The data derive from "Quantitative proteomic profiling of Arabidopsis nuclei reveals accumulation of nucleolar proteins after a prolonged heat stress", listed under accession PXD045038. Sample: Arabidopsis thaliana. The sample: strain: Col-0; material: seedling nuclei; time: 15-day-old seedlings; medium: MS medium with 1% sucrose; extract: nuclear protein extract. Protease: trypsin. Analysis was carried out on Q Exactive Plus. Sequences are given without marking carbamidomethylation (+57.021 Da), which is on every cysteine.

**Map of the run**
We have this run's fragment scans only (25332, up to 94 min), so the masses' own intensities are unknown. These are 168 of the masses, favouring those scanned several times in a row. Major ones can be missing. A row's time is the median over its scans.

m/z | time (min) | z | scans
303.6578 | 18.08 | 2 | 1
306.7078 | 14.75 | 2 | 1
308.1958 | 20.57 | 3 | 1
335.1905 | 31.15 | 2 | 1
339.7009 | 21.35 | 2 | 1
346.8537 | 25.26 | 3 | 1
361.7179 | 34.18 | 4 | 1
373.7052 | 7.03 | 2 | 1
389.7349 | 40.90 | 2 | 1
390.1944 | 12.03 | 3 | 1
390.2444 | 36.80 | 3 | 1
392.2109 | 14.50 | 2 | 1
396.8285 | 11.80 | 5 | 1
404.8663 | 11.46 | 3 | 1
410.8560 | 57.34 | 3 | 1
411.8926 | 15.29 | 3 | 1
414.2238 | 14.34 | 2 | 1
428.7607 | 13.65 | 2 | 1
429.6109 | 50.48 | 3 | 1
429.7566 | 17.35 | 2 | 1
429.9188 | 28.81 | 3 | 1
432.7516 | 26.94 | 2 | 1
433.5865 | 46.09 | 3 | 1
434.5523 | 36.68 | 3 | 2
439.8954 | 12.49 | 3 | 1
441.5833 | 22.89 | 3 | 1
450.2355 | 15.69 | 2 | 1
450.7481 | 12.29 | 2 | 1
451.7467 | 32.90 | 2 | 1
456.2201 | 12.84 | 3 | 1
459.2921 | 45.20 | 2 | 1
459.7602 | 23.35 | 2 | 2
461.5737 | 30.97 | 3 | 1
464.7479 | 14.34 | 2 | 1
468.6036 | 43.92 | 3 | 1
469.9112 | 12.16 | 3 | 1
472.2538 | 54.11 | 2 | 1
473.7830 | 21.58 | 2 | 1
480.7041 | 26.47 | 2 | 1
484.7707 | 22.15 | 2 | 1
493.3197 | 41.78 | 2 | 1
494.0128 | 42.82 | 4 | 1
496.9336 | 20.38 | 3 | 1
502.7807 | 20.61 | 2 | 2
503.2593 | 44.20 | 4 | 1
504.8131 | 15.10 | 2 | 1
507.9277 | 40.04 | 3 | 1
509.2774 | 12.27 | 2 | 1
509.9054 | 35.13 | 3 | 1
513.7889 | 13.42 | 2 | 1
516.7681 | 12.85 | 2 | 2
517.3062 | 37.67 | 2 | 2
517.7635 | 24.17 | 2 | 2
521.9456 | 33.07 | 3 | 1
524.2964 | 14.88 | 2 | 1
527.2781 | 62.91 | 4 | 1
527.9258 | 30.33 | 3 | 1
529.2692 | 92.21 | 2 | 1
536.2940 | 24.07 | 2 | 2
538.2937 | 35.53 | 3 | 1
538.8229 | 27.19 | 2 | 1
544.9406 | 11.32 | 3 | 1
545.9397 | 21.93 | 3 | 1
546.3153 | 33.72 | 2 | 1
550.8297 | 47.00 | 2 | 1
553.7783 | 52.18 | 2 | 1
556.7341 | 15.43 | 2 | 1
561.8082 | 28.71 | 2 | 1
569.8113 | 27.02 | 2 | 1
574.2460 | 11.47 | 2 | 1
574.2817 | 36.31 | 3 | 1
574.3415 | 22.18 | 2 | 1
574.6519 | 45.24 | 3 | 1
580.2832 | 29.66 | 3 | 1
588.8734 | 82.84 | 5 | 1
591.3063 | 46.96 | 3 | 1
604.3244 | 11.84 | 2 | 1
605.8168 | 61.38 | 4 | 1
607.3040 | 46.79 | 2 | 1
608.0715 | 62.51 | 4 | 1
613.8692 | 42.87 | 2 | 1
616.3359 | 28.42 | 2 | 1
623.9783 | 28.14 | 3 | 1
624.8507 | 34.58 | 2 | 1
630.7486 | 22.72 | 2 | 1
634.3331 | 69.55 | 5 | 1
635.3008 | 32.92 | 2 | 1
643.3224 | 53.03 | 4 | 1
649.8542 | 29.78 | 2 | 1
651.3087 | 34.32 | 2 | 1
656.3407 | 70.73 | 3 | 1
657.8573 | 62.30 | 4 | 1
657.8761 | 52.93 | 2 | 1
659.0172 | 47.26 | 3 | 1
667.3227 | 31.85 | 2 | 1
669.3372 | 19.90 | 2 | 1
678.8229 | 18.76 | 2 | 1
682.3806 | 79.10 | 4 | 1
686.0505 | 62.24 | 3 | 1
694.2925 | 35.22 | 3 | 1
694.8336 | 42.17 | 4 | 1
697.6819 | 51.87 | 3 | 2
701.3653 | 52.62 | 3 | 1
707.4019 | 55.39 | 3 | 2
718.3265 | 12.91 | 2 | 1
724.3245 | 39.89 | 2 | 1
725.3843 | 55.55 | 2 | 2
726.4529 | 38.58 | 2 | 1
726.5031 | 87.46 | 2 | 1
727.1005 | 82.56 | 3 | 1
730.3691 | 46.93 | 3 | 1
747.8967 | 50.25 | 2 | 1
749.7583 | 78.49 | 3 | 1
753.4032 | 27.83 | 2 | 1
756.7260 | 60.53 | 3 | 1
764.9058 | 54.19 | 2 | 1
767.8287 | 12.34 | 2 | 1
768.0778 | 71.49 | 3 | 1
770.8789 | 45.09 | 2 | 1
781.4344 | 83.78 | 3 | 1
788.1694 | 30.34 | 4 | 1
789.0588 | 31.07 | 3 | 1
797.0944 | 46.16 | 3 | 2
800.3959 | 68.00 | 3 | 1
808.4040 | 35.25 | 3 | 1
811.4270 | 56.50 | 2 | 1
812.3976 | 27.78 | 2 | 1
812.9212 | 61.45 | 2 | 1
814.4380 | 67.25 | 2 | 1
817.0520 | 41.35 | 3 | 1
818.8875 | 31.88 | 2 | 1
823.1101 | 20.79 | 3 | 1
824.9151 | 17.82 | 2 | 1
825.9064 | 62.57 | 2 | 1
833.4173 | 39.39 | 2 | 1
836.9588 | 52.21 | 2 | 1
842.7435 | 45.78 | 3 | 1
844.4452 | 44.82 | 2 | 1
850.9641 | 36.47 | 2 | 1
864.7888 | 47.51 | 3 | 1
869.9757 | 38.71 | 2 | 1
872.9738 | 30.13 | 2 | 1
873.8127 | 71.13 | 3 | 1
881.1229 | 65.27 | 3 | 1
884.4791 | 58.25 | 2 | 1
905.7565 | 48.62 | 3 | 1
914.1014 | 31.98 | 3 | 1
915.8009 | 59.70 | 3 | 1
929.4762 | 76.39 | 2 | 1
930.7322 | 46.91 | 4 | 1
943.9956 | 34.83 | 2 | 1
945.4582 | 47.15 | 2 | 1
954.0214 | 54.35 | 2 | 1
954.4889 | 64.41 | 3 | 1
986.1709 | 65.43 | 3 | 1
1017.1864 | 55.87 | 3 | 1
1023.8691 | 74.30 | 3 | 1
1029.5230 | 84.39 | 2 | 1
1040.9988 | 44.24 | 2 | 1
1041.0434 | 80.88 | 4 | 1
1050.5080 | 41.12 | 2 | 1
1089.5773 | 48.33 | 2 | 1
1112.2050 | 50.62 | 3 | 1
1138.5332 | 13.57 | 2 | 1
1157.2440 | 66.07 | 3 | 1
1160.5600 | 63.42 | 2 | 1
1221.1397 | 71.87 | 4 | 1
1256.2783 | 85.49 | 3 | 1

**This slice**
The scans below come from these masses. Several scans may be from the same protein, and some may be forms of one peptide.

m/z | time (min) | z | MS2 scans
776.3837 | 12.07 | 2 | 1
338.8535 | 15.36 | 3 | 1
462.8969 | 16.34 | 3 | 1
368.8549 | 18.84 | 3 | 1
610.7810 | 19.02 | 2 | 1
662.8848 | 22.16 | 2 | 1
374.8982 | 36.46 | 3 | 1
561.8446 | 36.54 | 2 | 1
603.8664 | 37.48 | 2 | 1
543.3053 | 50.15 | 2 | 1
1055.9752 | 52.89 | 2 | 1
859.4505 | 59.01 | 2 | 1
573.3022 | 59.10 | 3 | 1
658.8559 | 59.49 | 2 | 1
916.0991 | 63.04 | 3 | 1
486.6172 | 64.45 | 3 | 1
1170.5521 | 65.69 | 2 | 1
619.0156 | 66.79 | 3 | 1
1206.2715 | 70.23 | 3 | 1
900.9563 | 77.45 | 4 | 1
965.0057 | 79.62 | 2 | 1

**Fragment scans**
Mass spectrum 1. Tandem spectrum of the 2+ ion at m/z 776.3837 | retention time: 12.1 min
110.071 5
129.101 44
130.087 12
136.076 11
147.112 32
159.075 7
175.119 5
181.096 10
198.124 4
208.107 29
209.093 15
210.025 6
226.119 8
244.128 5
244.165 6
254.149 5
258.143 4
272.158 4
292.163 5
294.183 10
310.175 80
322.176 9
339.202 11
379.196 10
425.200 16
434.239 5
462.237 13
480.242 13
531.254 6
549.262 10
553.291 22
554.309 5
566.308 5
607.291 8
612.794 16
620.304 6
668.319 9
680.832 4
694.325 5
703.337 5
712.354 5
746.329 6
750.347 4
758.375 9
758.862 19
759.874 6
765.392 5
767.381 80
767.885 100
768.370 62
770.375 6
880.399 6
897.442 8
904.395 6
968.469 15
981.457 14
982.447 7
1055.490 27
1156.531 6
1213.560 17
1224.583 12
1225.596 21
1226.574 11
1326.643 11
Putative peptide: QPIGTSAQTDKDYK
Confidence: 99%
Source protein: Aquaporin PIP1-3 (PIP1-3, Q08733)
Annotation: 147.112 is y1 +K; 310.175 is y2 +Y; 425.200 is y3 +D; 553.291 is y4 +K; 668.319 is y5 +D; 897.442 is y7 +QT; 968.469 is y8 +A; 1055.490 is y9 +S; 1156.531 is y10 +T; 1213.560 is y11 +G; 607.291 is y11²⁺; 1326.643 is y12 +I; 712.354 is y13²⁺ +P; 226.119 is b2 +QP; 339.202 is b3 +I; 703.337 is b13²⁺; 129.101 is y1-H2O; 130.087 is y1-NH3; 292.163 is y2-H2O; 880.399 is y7-NH3; 208.107 is b2-H2O; 209.093 is b2-NH3; 322.176 is b3-NH3; 379.196 is b4-NH3; 480.242 is b5-NH3; 765.392 is b8-H2O; 981.457 is b10-H2O; 982.447 is b10-NH3; 1224.583 is b12-H2O; 612.794 is b12-H2O²⁺; 694.325 is b13-H2O²⁺; 198.124 is a2; 767.381 is p-H2O²⁺; 767.885 is p-NH3²⁺; 159.075 is internal-GT; 244.128 is internal-DK; 254.149 is internal-IGT-H2O; 272.158 is internal-IGT; 136.076 is imm. Y

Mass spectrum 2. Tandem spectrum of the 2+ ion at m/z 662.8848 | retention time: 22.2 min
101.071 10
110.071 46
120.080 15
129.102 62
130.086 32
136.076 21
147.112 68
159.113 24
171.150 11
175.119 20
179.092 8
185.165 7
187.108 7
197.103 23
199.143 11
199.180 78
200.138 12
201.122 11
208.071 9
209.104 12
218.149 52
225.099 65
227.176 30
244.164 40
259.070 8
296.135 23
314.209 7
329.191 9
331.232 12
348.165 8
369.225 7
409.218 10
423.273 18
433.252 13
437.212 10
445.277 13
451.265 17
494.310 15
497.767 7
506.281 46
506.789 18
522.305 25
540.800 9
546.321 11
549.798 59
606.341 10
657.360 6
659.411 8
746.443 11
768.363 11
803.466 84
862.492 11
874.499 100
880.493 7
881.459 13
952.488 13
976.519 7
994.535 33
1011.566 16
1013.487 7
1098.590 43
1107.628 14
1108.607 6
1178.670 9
Putative peptide: LISHAGSLTNLAK
Confidence: 99%
Source protein: Nucleolar protein 56 (AT9943_LOCUS4049, A0A7G2E185)
Annotation: 147.112 is y1 +K; 218.149 is y2 +A; 331.232 is y3 +L; 445.277 is y4 +N; 546.321 is y5 +T; 659.411 is y6 +L; 746.443 is y7 +S; 803.466 is y8 +G; 874.499 is y9 +A; 1011.566 is y10 +H; 506.281 is y10²⁺; 1098.590 is y11 +S; 549.798 is y11²⁺; 606.341 is y12²⁺ +I; 227.176 is b2 +LI; 314.209 is b3 +S; 451.265 is b4 +H; 522.305 is b5 +A; 880.493 is b9; 994.535 is b10 +N; 497.767 is b10²⁺; 1107.628 is b11 +L; 1178.670 is b12 +A; 129.102 is y1-H2O; 130.086 is y1-NH3; 200.138 is y2-H2O; 201.122 is y2-NH3; 540.800 is y11-H2O²⁺; 433.252 is b4-H2O; 862.492 is b9-H2O; 976.519 is b10-H2O; 199.180 is a2; 423.273 is a4; 494.310 is a5; 197.103 is internal-SH-CO; 209.104 is internal-HA; 225.099 is internal-SH; 296.135 is internal-SHA; 409.218 is internal-ISHA; 110.071 is imm. H

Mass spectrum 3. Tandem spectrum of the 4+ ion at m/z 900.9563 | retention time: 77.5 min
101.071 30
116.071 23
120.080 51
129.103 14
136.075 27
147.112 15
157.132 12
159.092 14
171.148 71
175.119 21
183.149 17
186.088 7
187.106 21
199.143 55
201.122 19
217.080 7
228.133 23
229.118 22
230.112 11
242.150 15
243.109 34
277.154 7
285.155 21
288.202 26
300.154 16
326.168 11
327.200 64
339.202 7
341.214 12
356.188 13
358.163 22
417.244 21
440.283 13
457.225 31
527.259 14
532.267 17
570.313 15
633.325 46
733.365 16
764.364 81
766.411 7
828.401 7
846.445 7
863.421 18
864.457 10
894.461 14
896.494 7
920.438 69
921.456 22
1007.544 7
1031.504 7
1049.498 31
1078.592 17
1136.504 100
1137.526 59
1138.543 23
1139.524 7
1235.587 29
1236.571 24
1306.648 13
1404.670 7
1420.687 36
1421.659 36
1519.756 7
Putative peptide: VVQLTAFHPFESALDALNQVNAVSEGVMTDELR
Confidence: 99%
Source protein: Nucleolar protein 56 (AT9943_LOCUS4049, A0A7G2E185)
Annotation: 175.119 is y1 +R; 288.202 is y2 +L; 417.244 is y3 +E; 532.267 is y4 +D; 633.325 is y5 +T; 764.364 is y6 +M; 863.421 is y7 +V; 920.438 is y8 +G; 1049.498 is y9 +E; 1136.504 is y10 +S; 1235.587 is y11 +V; 1306.648 is y12 +A; 1420.687 is y13 +N; 1519.756 is y14 +V; 1421.659 is y26²⁺; 199.143 is b2 +VV; 327.200 is b3 +Q; 440.283 is b4 +L; 896.494 is b8; 171.148 is a2; 186.088 is internal-NA; 187.106 is internal-VS; 201.122 is internal-LD-CO; 217.080 is internal-ES; 228.133 is internal-VQ; 229.118 is internal-LD; 242.150 is internal-QL; 243.109 is internal-NQ; 285.155 is internal-VNA; 300.154 is internal-ALD; 341.214 is internal-VQL; 356.188 is internal-LNQ; 101.071 is imm. Q; 120.080 is imm. F

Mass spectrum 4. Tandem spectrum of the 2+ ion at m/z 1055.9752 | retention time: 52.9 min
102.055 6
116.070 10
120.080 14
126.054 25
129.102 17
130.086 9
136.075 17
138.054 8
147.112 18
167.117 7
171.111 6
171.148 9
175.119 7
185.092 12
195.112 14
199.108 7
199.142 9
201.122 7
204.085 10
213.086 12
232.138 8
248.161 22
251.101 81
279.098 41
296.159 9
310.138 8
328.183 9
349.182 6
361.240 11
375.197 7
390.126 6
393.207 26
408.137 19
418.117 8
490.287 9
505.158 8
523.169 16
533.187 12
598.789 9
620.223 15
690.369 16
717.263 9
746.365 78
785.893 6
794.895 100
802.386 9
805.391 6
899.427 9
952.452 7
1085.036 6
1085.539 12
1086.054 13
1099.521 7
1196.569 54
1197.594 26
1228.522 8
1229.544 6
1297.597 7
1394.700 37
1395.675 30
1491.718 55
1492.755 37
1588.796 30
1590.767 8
Putative peptide: DYEDPPPTPFFDAEELTK
Confidence: 99%
Source protein: Aquaporin PIP2-3 (PIP2-3, P30302)
Annotation: 147.112 is y1 +K; 248.161 is y2 +T; 361.240 is y3 +L; 490.287 is y4 +E; 690.369 is y6 +AE; 805.391 is y7 +D; 952.452 is y8 +F; 1099.521 is y9 +F; 1196.569 is y10 +P; 598.789 is y10²⁺; 1394.700 is y12 +PT; 1491.718 is y13 +P; 746.365 is y13²⁺; 1588.796 is y14 +P; 794.895 is y14²⁺; 279.098 is b2 +DY; 408.137 is b3 +E; 523.169 is b4 +D; 620.223 is b5 +P; 717.263 is b6 +P; 129.102 is y1-H2O; 130.086 is y1-NH3; 785.893 is y14-H2O²⁺; 390.126 is b3-H2O; 505.158 is b4-H2O; 251.101 is a2; 167.117 is internal-PP-CO; 171.111 is internal-PT-CO; 185.092 is internal-DP-CO; 195.112 is internal-PP; 199.108 is internal-PT; 213.086 is internal-DP; 296.159 is internal-PPT; 310.138 is internal-DPP; 102.055 is imm. E; 120.080 is imm. F; 136.075 is imm. Y

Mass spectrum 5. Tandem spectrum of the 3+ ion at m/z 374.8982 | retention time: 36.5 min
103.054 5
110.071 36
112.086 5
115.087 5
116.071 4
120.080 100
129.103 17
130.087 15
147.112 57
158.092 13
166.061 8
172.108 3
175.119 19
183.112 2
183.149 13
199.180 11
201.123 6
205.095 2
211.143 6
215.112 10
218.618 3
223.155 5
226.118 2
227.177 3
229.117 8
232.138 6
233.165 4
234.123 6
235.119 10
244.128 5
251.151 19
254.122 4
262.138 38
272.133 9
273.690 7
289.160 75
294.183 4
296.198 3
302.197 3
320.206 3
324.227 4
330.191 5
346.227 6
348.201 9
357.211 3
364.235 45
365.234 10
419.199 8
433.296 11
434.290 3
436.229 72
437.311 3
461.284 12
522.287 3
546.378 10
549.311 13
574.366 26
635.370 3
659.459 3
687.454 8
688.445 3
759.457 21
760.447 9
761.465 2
Putative peptide: LLHPILFGGR
Confidence: 99%
Source protein: DEK domain-containing chromatin-associated protein 3 (DEK3, Q9SUA1)
Annotation: 175.119 is y1 +R; 232.138 is y2 +G; 289.160 is y3 +G; 436.229 is y4 +F; 218.618 is y4²⁺; 549.311 is y5 +L; 759.457 is y7 +PI; 227.177 is b2 +LL; 364.235 is b3 +H; 461.284 is b4 +P; 574.366 is b5 +I; 687.454 is b6 +L; 158.092 is y1-NH3; 215.112 is y2-NH3; 272.133 is y3-NH3; 419.199 is y4-NH3; 346.227 is b3-H2O; 199.180 is a2; 546.378 is a5; 659.459 is a6; 183.149 is internal-PI-CO; 205.095 is internal-FG; 211.143 is internal-PI; 223.155 is internal-LH-CO; 235.119 is internal-HP; 251.151 is internal-LH; 324.227 is internal-PIL; 348.201 is internal-LHP; 110.071 is imm. H; 112.086 is imm. R-NH3; 120.080 is imm. F

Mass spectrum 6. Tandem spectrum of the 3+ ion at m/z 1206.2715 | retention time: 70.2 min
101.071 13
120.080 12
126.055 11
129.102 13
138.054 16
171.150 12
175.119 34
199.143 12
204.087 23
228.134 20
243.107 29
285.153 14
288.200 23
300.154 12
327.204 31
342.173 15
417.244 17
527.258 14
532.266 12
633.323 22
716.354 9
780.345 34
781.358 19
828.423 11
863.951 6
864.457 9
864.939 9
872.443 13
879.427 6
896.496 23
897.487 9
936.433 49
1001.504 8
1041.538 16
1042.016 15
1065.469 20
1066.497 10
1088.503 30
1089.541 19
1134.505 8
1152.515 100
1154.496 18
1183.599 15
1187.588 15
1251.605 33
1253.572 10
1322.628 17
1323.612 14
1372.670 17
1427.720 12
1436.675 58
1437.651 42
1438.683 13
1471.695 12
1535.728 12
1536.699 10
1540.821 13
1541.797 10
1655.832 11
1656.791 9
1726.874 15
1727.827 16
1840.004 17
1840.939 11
Compared with scan 3, this peptide measures about 16.00 Da heavier. Recurring here: that scan's b2, b3, b8, y1, y2, y3, y4 and y5. Moved by the same mass: scan 3's y6 to 780.345, y7 to 879.427, y8 to 936.433, y10 to 1152.515, y11 to 1251.605.
Putative peptide: VVQLTAFHPFESALDALNQVNAVSEGVM(+15.99)TDELR
Confidence: 99%
Source protein: Nucleolar protein 56 (AT9943_LOCUS4049, A0A7G2E185)
Annotation: 175.119 is y1 +R; 288.200 is y2 +L; 417.244 is y3 +E; 532.266 is y4 +D; 633.323 is y5 +T; 780.345 is y6 +M(+15.99); 879.427 is y7 +V; 936.433 is y8 +G; 1065.469 is y9 +E; 1152.515 is y10 +S; 1251.605 is y11 +V; 1322.628 is y12 +A; 1436.675 is y13 +N; 1535.728 is y14 +V; 199.143 is b2 +VV; 327.204 is b3 +Q; 896.496 is b8; 1427.720 is b13; 1540.821 is b14 +L; 1655.832 is b15 +D; 828.423 is b15²⁺; 1726.874 is b16 +A; 863.951 is b16²⁺; 1041.538 is b19²⁺ +LNQ; 1183.599 is b22²⁺ +VNA; 716.354 is y6-CH4SO; 872.443 is y8-CH4SO; 1134.505 is y10-H2O; 1187.588 is y11-CH4SO; 1372.670 is y13-CH4SO; 1656.791 is b31-NH3²⁺; 171.150 is a2; 228.134 is internal-VQ; 243.107 is internal-NQ; 285.153 is internal-VNA; 300.154 is internal-ALD; 101.071 is imm. Q; 120.080 is imm. F; 864.457 is b16²⁺ iso1

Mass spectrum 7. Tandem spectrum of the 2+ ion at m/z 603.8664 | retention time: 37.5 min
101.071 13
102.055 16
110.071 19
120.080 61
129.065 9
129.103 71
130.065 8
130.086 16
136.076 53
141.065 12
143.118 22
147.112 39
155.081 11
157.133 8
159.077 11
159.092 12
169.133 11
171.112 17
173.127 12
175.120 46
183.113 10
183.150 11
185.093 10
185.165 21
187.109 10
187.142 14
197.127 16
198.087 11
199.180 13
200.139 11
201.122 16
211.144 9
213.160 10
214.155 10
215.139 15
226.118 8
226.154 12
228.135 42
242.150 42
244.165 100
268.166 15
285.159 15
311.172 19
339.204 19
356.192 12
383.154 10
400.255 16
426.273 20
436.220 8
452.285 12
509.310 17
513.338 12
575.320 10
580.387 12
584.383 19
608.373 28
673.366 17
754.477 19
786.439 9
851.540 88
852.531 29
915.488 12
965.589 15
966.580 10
Putative peptide: AGINPGIAIGVPK
Confidence: 99%
Source protein: hypothetical protein (AT9943_LOCUS8791, A0A7G2EE50)
Annotation: 147.112 is y1 +K; 244.165 is y2 +P; 400.255 is y4 +GV; 513.338 is y5 +I; 584.383 is y6 +A; 754.477 is y8 +GI; 851.540 is y9 +P; 426.273 is y9²⁺; 965.589 is y10 +N; 129.065 is b2 +AG; 242.150 is b3 +I; 356.192 is b4 +N; 129.103 is y1-H2O; 130.086 is y1-NH3; 226.154 is y2-H2O; 436.220 is b5-NH3; 101.071 is a2; 214.155 is a3; 268.166 is internal-PGI; 339.204 is internal-PGIA; 452.285 is internal-PGIAI; 509.310 is internal-PGIAIG

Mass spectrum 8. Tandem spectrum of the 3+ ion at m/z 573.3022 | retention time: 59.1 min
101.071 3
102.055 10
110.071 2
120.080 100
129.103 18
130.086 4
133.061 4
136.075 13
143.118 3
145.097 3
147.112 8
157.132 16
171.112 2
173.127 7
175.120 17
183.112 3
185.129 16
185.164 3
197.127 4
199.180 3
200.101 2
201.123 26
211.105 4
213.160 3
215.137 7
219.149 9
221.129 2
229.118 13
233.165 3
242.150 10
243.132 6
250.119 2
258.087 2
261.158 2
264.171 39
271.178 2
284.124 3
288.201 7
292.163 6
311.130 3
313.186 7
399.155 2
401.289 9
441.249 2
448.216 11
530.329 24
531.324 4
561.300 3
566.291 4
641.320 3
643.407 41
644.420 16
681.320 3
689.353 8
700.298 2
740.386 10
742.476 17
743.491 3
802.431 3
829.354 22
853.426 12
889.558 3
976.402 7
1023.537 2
Putative peptide: IPCQSNEFVLELLR
Confidence: 99%
Source protein: Nucleolar protein 56 (AT9943_LOCUS4049, A0A7G2E185)
Annotation: 175.120 is y1 +R; 288.201 is y2 +L; 401.289 is y3 +L; 530.329 is y4 +E; 643.407 is y5 +L; 742.476 is y6 +V; 889.558 is y7 +F; 700.298 is b6; 829.354 is b7 +E; 976.402 is b8 +F; 271.178 is y2-NH3; 185.164 is internal-VL-CO; 213.160 is internal-VL; 215.137 is internal-LE-CO; 243.132 is internal-LE; 101.071 is imm. Q; 102.055 is imm. E; 120.080 is imm. F

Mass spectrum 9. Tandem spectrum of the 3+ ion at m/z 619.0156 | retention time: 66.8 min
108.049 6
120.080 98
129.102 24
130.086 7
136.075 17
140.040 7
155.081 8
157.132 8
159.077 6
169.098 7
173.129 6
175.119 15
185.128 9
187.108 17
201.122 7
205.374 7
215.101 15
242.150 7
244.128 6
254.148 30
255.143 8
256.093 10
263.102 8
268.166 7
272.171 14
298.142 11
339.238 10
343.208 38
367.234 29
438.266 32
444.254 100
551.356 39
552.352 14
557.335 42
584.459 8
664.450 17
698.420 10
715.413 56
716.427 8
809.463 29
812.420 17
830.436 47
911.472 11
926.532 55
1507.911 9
Putative peptide: IPGVIALFDVDGTLTAPR
Confidence: 99%
Source protein: Phosphomannomutase (PMM, O80840)
Annotation: 175.119 is y1 +R; 272.171 is y2 +P; 343.208 is y3 +A; 444.254 is y4 +T; 557.335 is y5 +L; 715.413 is y7 +GT; 830.436 is y8 +D; 268.166 is b3 +IPG; 367.234 is b4 +V; 551.356 is b6 +IA; 926.532 is b9 +LFD; 255.143 is y2-NH3; 812.420 is y8-H2O; 339.238 is a4; 155.081 is internal-PG; 157.132 is internal-IA-CO; 159.077 is internal-GT; 169.098 is internal-AP; 185.128 is internal-IA; 187.108 is internal-DV-CO; 215.101 is internal-DV; 254.148 is internal-PGV; 263.102 is internal-FD; 120.080 is imm. F

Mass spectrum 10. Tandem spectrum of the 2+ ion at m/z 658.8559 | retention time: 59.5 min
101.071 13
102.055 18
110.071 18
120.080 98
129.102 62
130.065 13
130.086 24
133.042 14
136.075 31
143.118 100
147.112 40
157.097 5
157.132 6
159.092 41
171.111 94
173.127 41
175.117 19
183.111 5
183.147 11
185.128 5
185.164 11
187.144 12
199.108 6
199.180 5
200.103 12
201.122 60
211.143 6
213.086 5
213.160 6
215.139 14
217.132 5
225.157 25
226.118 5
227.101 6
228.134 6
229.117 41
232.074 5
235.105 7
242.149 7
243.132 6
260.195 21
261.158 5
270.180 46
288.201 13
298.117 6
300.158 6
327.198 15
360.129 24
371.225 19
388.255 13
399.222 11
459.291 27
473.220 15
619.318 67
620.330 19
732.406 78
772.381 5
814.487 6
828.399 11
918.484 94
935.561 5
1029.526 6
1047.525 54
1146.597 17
Putative peptide: GLVEWLCAQLK
Confidence: 99%
Source protein: V-type proton ATPase subunit H (VHA-H, Q9LX65)
Annotation: 147.112 is y1 +K; 260.195 is y2 +L; 388.255 is y3 +Q; 459.291 is y4 +A; 619.318 is y5 +C; 732.406 is y6 +L; 918.484 is y7 +W; 1047.525 is y8 +E; 1146.597 is y9 +V; 171.111 is b2 +GL; 270.180 is b3 +V; 399.222 is b4 +E; 129.102 is y1-H2O; 130.086 is y1-NH3; 371.225 is y3-NH3; 1029.526 is y8-H2O; 143.118 is a2; 185.164 is internal-LV-CO; 200.103 is internal-AQ; 201.122 is internal-VE-CO; 213.160 is internal-LV; 229.117 is internal-VE; 232.074 is internal-CA; 242.149 is internal-QL; 101.071 is imm. Q; 102.055 is imm. E; 133.042 is imm. C(cam); 159.092 is imm. W

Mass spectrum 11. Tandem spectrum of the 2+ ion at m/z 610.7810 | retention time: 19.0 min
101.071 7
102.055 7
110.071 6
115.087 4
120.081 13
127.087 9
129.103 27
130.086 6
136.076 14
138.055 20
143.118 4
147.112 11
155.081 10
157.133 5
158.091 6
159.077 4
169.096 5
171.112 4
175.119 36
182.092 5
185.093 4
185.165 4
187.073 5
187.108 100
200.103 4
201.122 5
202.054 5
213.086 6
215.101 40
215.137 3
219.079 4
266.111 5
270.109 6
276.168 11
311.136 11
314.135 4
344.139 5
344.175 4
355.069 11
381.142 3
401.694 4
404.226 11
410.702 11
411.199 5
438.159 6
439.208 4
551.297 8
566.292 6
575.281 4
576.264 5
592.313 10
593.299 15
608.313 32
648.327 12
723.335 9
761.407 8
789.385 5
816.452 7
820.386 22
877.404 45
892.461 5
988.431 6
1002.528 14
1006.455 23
Putative peptide: DVEGPDGFQTR
Confidence: 99%
Source protein: Aquaporin PIP2-3 (PIP2-3, P30302)
Annotation: 175.119 is y1 +R; 276.168 is y2 +T; 404.226 is y3 +Q; 551.297 is y4 +F; 608.313 is y5 +G; 723.335 is y6 +D; 820.386 is y7 +P; 410.702 is y7²⁺; 877.404 is y8 +G; 439.208 is y8²⁺; 1006.455 is y9 +E; 215.101 is b2 +DV; 344.139 is b3 +E; 158.091 is y1-NH3; 401.694 is y7-H2O²⁺; 988.431 is y9-H2O; 187.108 is a2; 127.087 is internal-GP-CO; 155.081 is internal-GP; 185.093 is internal-PD-CO; 213.086 is internal-PD; 270.109 is internal-GPD; 101.071 is imm. Q; 102.055 is imm. E; 120.081 is imm. F

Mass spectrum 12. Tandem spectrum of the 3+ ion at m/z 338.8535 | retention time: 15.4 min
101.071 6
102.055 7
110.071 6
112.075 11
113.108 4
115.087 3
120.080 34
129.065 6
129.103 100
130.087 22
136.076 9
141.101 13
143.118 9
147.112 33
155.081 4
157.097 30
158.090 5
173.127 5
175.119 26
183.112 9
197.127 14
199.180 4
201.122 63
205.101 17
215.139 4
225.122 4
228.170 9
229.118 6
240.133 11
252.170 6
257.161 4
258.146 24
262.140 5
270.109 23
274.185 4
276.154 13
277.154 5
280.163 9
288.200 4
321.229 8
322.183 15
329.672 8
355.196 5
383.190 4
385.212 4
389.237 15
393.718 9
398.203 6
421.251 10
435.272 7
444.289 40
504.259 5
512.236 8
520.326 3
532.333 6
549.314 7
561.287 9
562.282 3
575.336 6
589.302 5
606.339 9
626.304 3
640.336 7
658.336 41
Putative peptide: DLKPGDLEK
Confidence: 99%
Source protein: Nucleolar protein 56 (AT9943_LOCUS4049, A0A7G2E185)
Annotation: 147.112 is y1 +K; 276.154 is y2 +E; 389.237 is y3 +L; 504.259 is y4 +D; 561.287 is y5 +G; 658.336 is y6 +P; 329.672 is y6²⁺; 393.718 is y7²⁺ +K; 229.118 is b2 +DL; 626.304 is b6; 129.103 is y1-H2O; 130.087 is y1-NH3; 258.146 is y2-H2O; 201.122 is a2; 270.109 is internal-PGD; 383.190 is internal-PGDL; 398.203 is internal-KPGD; 102.055 is imm. E

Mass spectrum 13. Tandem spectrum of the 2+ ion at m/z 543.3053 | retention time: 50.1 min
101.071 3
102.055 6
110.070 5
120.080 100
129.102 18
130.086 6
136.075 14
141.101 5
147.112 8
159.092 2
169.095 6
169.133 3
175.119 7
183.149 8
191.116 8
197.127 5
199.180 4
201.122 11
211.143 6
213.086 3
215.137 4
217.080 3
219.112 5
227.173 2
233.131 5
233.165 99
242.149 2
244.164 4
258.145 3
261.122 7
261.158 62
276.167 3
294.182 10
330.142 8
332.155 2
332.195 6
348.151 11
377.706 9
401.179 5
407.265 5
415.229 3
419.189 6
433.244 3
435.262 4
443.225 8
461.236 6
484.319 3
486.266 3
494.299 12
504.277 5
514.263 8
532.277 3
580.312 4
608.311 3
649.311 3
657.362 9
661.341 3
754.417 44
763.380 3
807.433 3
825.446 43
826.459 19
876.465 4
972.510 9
Putative peptide: LFAPYSIFK
Confidence: 99%
Source protein: Single-stranded DNA-binding protein WHY2, mitochondrial (WHY2, Q8VYF7)
Annotation: 147.112 is y1 +K; 294.182 is y2 +F; 407.265 is y3 +I; 494.299 is y4 +S; 657.362 is y5 +Y; 754.417 is y6 +P; 377.706 is y6²⁺; 825.446 is y7 +A; 972.510 is y8 +F; 261.158 is b2 +LF; 332.195 is b3 +A; 129.102 is y1-H2O; 130.086 is y1-NH3; 276.167 is y2-H2O; 807.433 is y7-H2O; 661.341 is b6-H2O; 233.165 is a2; 141.101 is internal-AP-CO; 169.095 is internal-AP; 191.116 is internal-FA-CO; 201.122 is internal-SI; 219.112 is internal-FA; 261.122 is internal-PY; 330.142 is internal-PYS-H2O; 348.151 is internal-PYS; 419.189 is internal-APYS; 461.236 is internal-PYSI; 120.080 is imm. F; 136.075 is imm. Y

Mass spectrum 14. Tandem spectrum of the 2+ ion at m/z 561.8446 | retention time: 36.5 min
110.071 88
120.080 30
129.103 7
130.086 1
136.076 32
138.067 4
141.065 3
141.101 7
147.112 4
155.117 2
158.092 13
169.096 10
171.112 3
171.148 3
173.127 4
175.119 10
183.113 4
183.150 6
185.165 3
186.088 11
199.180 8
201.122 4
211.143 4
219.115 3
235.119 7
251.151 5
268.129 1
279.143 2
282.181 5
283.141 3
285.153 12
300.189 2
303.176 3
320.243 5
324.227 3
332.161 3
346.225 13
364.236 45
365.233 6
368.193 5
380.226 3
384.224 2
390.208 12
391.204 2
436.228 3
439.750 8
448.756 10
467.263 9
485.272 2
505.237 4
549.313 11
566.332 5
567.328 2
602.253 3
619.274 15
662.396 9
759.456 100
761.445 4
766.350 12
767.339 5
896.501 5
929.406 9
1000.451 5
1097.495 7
The same neutral mass as scan 5, at another charge and at about the same time. The peaks in common include that scan's b3, y1, y4, y5 and y7.
Putative peptide: LLHPILFGGR
Confidence: 99%
Source protein: DEK domain-containing chromatin-associated protein 3 (DEK3, Q9SUA1)
Annotation: 175.119 is y1 +R; 436.228 is y4 +FGG; 549.313 is y5 +L; 662.396 is y6 +I; 759.456 is y7 +P; 380.226 is y7²⁺; 896.501 is y8 +H; 448.756 is y8²⁺; 364.236 is b3 +LLH; 158.092 is y1-NH3; 346.225 is b3-H2O; 199.180 is a2; 183.150 is internal-PI-CO; 211.143 is internal-PI; 235.119 is internal-HP; 251.151 is internal-LH; 324.227 is internal-PIL; 110.071 is imm. H; 120.080 is imm. F

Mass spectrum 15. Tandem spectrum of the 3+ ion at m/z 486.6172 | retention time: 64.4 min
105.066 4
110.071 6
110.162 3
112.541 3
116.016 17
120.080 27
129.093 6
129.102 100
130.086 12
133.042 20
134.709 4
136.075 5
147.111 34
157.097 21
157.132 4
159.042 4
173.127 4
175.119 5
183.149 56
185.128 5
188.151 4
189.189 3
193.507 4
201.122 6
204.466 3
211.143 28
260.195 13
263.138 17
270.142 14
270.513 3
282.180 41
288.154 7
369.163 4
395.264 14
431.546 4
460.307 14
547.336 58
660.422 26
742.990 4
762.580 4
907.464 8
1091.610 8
Putative peptide: GVPIAISCLSSLLK
Confidence: 99%
Source protein: V-type proton ATPase subunit H (VHA-H, Q9LX65)
Annotation: 147.111 is y1 +K; 260.195 is y2 +L; 460.307 is y4 +SL; 547.336 is y5 +S; 660.422 is y6 +L; 907.464 is y8 +SC; 1091.610 is y10 +AI; 157.097 is b2 +GV; 130.086 is y1-NH3; 129.102 is a2; 157.132 is internal-IA-CO; 173.127 is internal-IS-CO; 183.149 is internal-PI-CO; 185.128 is internal-IA; 201.122 is internal-IS; 211.143 is internal-PI; 270.142 is internal-LSS-H2O; 282.180 is internal-PIA; 288.154 is internal-LSS; 395.264 is internal-PIAI; 133.042 is imm. C(cam)

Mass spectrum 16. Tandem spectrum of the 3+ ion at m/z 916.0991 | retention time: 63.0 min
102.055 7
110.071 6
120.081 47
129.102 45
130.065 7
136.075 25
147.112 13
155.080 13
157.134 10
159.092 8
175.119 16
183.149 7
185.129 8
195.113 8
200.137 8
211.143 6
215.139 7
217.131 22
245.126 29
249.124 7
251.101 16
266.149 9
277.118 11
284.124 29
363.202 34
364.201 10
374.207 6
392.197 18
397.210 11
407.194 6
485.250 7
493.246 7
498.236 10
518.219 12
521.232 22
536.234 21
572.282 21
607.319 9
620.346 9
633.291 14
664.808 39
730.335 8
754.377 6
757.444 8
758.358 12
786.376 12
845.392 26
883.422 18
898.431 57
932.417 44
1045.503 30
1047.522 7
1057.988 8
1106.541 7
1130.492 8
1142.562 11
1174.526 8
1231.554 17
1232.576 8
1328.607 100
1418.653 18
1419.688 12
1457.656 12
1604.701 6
Putative peptide: DYKEPPPAPFFEPGELSSWSFYR
Confidence: 99%
Source protein: Aquaporin PIP1-3 (PIP1-3, Q08733)
Annotation: 175.119 is y1 +R; 485.250 is y3 +FY; 572.282 is y4 +S; 758.358 is y5 +W; 845.392 is y6 +S; 932.417 is y7 +S; 1045.503 is y8 +L; 1231.554 is y10 +GE; 1328.607 is y11 +P; 664.808 is y11²⁺; 1457.656 is y12 +E; 407.194 is b3 +DYK; 536.234 is b4 +E; 633.291 is b5 +P; 730.335 is b6 +P; 898.431 is b8 +PA; 498.236 is b9²⁺ +P; 1142.562 is b10 +F; 1418.653 is b12 +FE; 518.219 is b4-H2O; 251.101 is a2; 155.080 is internal-PG; 195.113 is internal-PP; 217.131 is internal-PF-CO; 245.126 is internal-PF; 249.124 is internal-FE-CO; 266.149 is internal-PPA; 277.118 is internal-FE; 284.124 is internal-EPG; 363.202 is internal-PPPA; 392.197 is internal-PFF; 607.319 is internal-PPPAPF; 102.055 is imm. E; 120.081 is imm. F; 136.075 is imm. Y; 159.092 is imm. W

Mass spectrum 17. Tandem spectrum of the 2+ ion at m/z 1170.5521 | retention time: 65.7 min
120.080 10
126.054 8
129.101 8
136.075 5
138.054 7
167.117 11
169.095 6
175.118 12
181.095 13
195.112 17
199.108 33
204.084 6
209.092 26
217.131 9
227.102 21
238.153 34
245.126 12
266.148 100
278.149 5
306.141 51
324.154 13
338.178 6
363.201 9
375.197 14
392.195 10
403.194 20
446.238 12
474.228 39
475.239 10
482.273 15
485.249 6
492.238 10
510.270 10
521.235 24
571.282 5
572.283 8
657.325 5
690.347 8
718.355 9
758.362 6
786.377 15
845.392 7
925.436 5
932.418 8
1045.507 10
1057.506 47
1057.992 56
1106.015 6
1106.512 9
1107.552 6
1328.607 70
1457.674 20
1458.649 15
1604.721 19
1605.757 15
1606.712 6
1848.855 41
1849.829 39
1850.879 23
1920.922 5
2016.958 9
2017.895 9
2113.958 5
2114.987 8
Against scan 16, this peptide measures about 406.19 Da lighter. Recurring here: scan 16's y3, y4, y5, y6, y7, y8, y11 and y12. Shifted by that mass: that scan's b5 to 227.102 (b2 here), b6 to 324.154 (b3 here), b8 to 492.238 (b5 here).
Putative peptide: EPPPAPFFEPGELSSWSFYR
Confidence: 99%
Source protein: Aquaporin PIP1-3 (PIP1-3, Q08733)
Annotation: 175.118 is y1 +R; 338.178 is y2 +Y; 485.249 is y3 +F; 572.283 is y4 +S; 758.362 is y5 +W; 845.392 is y6 +S; 932.418 is y7 +S; 1045.507 is y8 +L; 1328.607 is y11 +PGE; 1457.674 is y12 +E; 1604.721 is y13 +F; 1848.855 is y15 +PF; 2016.958 is y17 +PA; 1057.506 is y18²⁺ +P; 1106.015 is y19²⁺ +P; 227.102 is b2 +EP; 324.154 is b3 +P; 492.238 is b5 +PA; 209.092 is b2-H2O; 306.141 is b3-H2O; 403.194 is b4-H2O; 474.228 is b5-H2O; 571.282 is b6-H2O; 718.355 is b7-H2O; 199.108 is a2; 167.117 is internal-PP-CO; 169.095 is internal-PA; 195.112 is internal-PP; 217.131 is internal-PF-CO; 245.126 is internal-PF; 266.148 is internal-PPA; 363.201 is internal-PPPA; 392.195 is internal-PFF; 510.270 is internal-PPAPF; 521.235 is internal-PFFE; 120.080 is imm. F; 136.075 is imm. Y; 1106.512 is y19²⁺ iso1

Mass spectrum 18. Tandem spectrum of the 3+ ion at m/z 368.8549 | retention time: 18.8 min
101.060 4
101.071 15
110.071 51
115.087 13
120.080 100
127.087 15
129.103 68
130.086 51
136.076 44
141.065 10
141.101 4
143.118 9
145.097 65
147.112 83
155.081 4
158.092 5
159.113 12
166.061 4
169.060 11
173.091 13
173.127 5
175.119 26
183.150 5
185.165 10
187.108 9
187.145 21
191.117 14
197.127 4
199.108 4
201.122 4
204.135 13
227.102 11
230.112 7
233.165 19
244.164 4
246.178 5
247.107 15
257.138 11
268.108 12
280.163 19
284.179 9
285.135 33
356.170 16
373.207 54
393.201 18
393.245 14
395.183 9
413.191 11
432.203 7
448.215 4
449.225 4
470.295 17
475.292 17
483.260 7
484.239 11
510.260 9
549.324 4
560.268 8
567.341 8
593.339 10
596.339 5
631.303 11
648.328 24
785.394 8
Putative peptide: TAFHFQPEK
Confidence: 99%
Source protein: Acid beta-fructofuranosidase 3, vacuolar (BFRUCT3, Q43348)
Annotation: 147.112 is y1 +K; 373.207 is y3 +PE; 187.108 is y3²⁺; 648.328 is y5 +FQ; 785.394 is y6 +H; 393.201 is y6²⁺; 173.091 is b2 +TA; 129.103 is y1-H2O; 130.086 is y1-NH3; 483.260 is y4-H2O; 484.239 is y4-NH3; 631.303 is y5-NH3; 155.081 is b2-H2O; 145.097 is a2; 199.108 is internal-PE-CO; 227.102 is internal-PE; 257.138 is internal-FH-CO; 285.135 is internal-FH; 356.170 is internal-AFH; 413.191 is internal-HFQ; 432.203 is internal-FHF; 101.071 is imm. Q; 110.071 is imm. H; 120.080 is imm. F

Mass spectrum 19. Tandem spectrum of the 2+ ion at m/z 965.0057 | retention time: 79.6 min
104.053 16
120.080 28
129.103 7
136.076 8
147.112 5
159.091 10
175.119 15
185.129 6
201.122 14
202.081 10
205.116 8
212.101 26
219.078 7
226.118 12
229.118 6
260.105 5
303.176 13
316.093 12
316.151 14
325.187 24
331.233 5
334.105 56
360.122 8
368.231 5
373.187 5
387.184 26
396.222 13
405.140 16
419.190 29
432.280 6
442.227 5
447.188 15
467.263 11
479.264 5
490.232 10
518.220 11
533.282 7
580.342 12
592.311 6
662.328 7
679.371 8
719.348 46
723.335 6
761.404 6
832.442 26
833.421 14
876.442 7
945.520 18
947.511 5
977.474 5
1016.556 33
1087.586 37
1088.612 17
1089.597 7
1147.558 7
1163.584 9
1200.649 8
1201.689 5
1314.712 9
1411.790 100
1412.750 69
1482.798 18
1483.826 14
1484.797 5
Putative peptide: MSDIAPNLAALIGEMVGAR
Confidence: 99%
Source protein: Nucleolar protein 56 (AT9943_LOCUS4049, A0A7G2E185)
Annotation: 175.119 is y1 +R; 303.176 is y3 +GA; 533.282 is y5 +MV; 662.328 is y6 +E; 719.348 is y7 +G; 832.442 is y8 +I; 945.520 is y9 +L; 1016.556 is y10 +A; 1087.586 is y11 +A; 1200.649 is y12 +L; 1314.712 is y13 +N; 1411.790 is y14 +P; 1482.798 is y15 +A; 219.078 is b2 +MS; 334.105 is b3 +D; 447.188 is b4 +I; 518.220 is b5 +A; 316.093 is b3-H2O; 419.190 is a4; 490.232 is a5; 185.129 is internal-IA; 201.122 is internal-DI-CO; 212.101 is internal-PN; 229.118 is internal-DI; 316.151 is internal-SDI; 325.187 is internal-PNL; 387.184 is internal-SDIA; 396.222 is internal-IAPN; 580.342 is internal-PNLAAL; 104.053 is imm. M

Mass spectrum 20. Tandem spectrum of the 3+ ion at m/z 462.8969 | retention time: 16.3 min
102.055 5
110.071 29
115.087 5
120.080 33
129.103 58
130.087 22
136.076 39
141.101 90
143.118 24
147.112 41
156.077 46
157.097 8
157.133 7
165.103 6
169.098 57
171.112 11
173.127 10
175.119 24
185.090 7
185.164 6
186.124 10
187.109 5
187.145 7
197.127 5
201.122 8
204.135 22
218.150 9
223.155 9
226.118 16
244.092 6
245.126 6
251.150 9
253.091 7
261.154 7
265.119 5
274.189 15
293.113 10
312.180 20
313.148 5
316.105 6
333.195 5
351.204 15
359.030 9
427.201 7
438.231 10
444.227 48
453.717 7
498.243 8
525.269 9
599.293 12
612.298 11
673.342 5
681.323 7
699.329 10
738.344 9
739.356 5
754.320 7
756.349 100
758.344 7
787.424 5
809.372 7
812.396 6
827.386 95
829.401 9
Putative peptide: NTM(+15.99)LVNVTADHR
Confidence: 90%
Source protein: Dihydrolipoyllysine-residue acetyltransferase component 4 of pyruvate dehydrogenase complex, chloroplastic (LTA2, Q9SQI8)
Annotation: 175.119 is y1 +R; 312.180 is y2 +H; 427.201 is y3 +D; 498.243 is y4 +A; 599.293 is y5 +T; 812.396 is y7 +NV; 681.323 is y6-NH3; 110.071 is imm. H

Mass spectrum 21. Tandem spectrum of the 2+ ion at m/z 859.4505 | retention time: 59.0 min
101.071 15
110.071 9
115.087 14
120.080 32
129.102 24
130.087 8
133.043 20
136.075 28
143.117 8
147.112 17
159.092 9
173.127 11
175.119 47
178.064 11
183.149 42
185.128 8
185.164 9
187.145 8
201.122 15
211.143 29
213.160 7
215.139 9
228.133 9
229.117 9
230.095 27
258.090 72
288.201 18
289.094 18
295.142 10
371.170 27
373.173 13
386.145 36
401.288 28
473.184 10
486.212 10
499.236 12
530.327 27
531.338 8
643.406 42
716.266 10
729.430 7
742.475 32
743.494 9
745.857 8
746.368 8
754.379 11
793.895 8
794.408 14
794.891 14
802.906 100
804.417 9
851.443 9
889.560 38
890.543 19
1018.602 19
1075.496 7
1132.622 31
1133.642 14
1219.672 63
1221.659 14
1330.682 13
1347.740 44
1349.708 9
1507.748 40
The same neutral mass as scan 8, at another charge and at about the same time. The peaks in common include that scan's y1, y2, y3, y4, y5, y6 and y7.
Putative peptide: IPCQSNEFVLELLR
Confidence: 99%
Source protein: Nucleolar protein 56 (AT9943_LOCUS4049, A0A7G2E185)
Annotation: 175.119 is y1 +R; 288.201 is y2 +L; 401.288 is y3 +L; 530.327 is y4 +E; 643.406 is y5 +L; 742.475 is y6 +V; 889.560 is y7 +F; 1018.602 is y8 +E; 1132.622 is y9 +N; 1219.672 is y10 +S; 1347.740 is y11 +Q; 1507.748 is y12 +C; 754.379 is y12²⁺; 802.906 is y13²⁺ +P; 211.143 is b2 +IP; 371.170 is b3 +C; 499.236 is b4 +Q; 1075.496 is b9; 1330.682 is y11-NH3; 745.857 is y12-NH3²⁺; 793.895 is y13-H2O²⁺; 794.408 is y13-NH3²⁺; 183.149 is a2; 185.164 is internal-VL-CO; 213.160 is internal-VL; 230.095 is internal-PC-CO; 258.090 is internal-PC; 289.094 is internal-CQ; 386.145 is internal-PCQ; 716.266 is internal-PCQSNE; 101.071 is imm. Q; 120.080 is imm. F; 133.043 is imm. C(cam)

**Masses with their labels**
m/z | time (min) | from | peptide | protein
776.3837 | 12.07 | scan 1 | QPIGTSAQTDKDYK | PIP1-3
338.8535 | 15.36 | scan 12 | DLKPGDLEK | Nucleolar protein 56 (A0A7G2E185)
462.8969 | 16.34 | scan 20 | NTM(+15.99)LVNVTADHR | LTA2
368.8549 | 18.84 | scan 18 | TAFHFQPEK | BFRUCT3
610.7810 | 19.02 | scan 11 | DVEGPDGFQTR | PIP2-3
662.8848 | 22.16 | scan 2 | LISHAGSLTNLAK | Nucleolar protein 56 (A0A7G2E185)
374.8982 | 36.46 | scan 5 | LLHPILFGGR | DEK3
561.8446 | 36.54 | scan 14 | LLHPILFGGR | DEK3
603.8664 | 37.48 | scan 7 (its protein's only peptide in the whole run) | AGINPGIAIGVPK | hypothetical protein (A0A7G2EE50) (rests on one peptide)
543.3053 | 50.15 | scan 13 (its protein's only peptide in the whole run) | LFAPYSIFK | WHY2 (rests on one peptide)
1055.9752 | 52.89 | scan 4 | DYEDPPPTPFFDAEELTK | PIP2-3
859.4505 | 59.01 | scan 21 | IPCQSNEFVLELLR | Nucleolar protein 56 (A0A7G2E185)
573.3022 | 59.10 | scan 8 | IPCQSNEFVLELLR | Nucleolar protein 56 (A0A7G2E185)
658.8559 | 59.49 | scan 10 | GLVEWLCAQLK | VHA-H
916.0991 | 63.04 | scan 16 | DYKEPPPAPFFEPGELSSWSFYR | PIP1-3
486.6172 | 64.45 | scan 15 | GVPIAISCLSSLLK | VHA-H
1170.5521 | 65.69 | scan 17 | EPPPAPFFEPGELSSWSFYR | PIP1-3
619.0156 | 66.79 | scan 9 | IPGVIALFDVDGTLTAPR | PMM
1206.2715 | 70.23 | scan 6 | VVQLTAFHPFESALDALNQVNAVSEGVM(+15.99)TDELR | Nucleolar protein 56 (A0A7G2E185)
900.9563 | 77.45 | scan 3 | VVQLTAFHPFESALDALNQVNAVSEGVMTDELR | Nucleolar protein 56 (A0A7G2E185)
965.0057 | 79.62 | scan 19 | MSDIAPNLAALIGEMVGAR | Nucleolar protein 56 (A0A7G2E185)

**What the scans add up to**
- Scans 1, 16 and 17: 3 peptides of Aquaporin PIP1-3 (PIP1-3, Q08733). These scans cover residues 19-52 of its 286 residues.
- Scans 2, 3, 6, 8, 12, 19 and 21: 5 peptides of Nucleolar protein 56 (AT9943_LOCUS4049, A0A7G2E185). These scans cover residues 1132-1164, 1201-1214, 1226-1234 and 1380-1411 of its 1663 residues.
- Scans 4 and 11: 2 peptides of Aquaporin PIP2-3 (PIP2-3, P30302). These scans cover residues 4-32 of its 285 residues.
- Scans 10 and 15: 2 peptides of V-type proton ATPase subunit H (VHA-H, Q9LX65). These scans cover residues 153-163 and 171-184 of its 441 residues.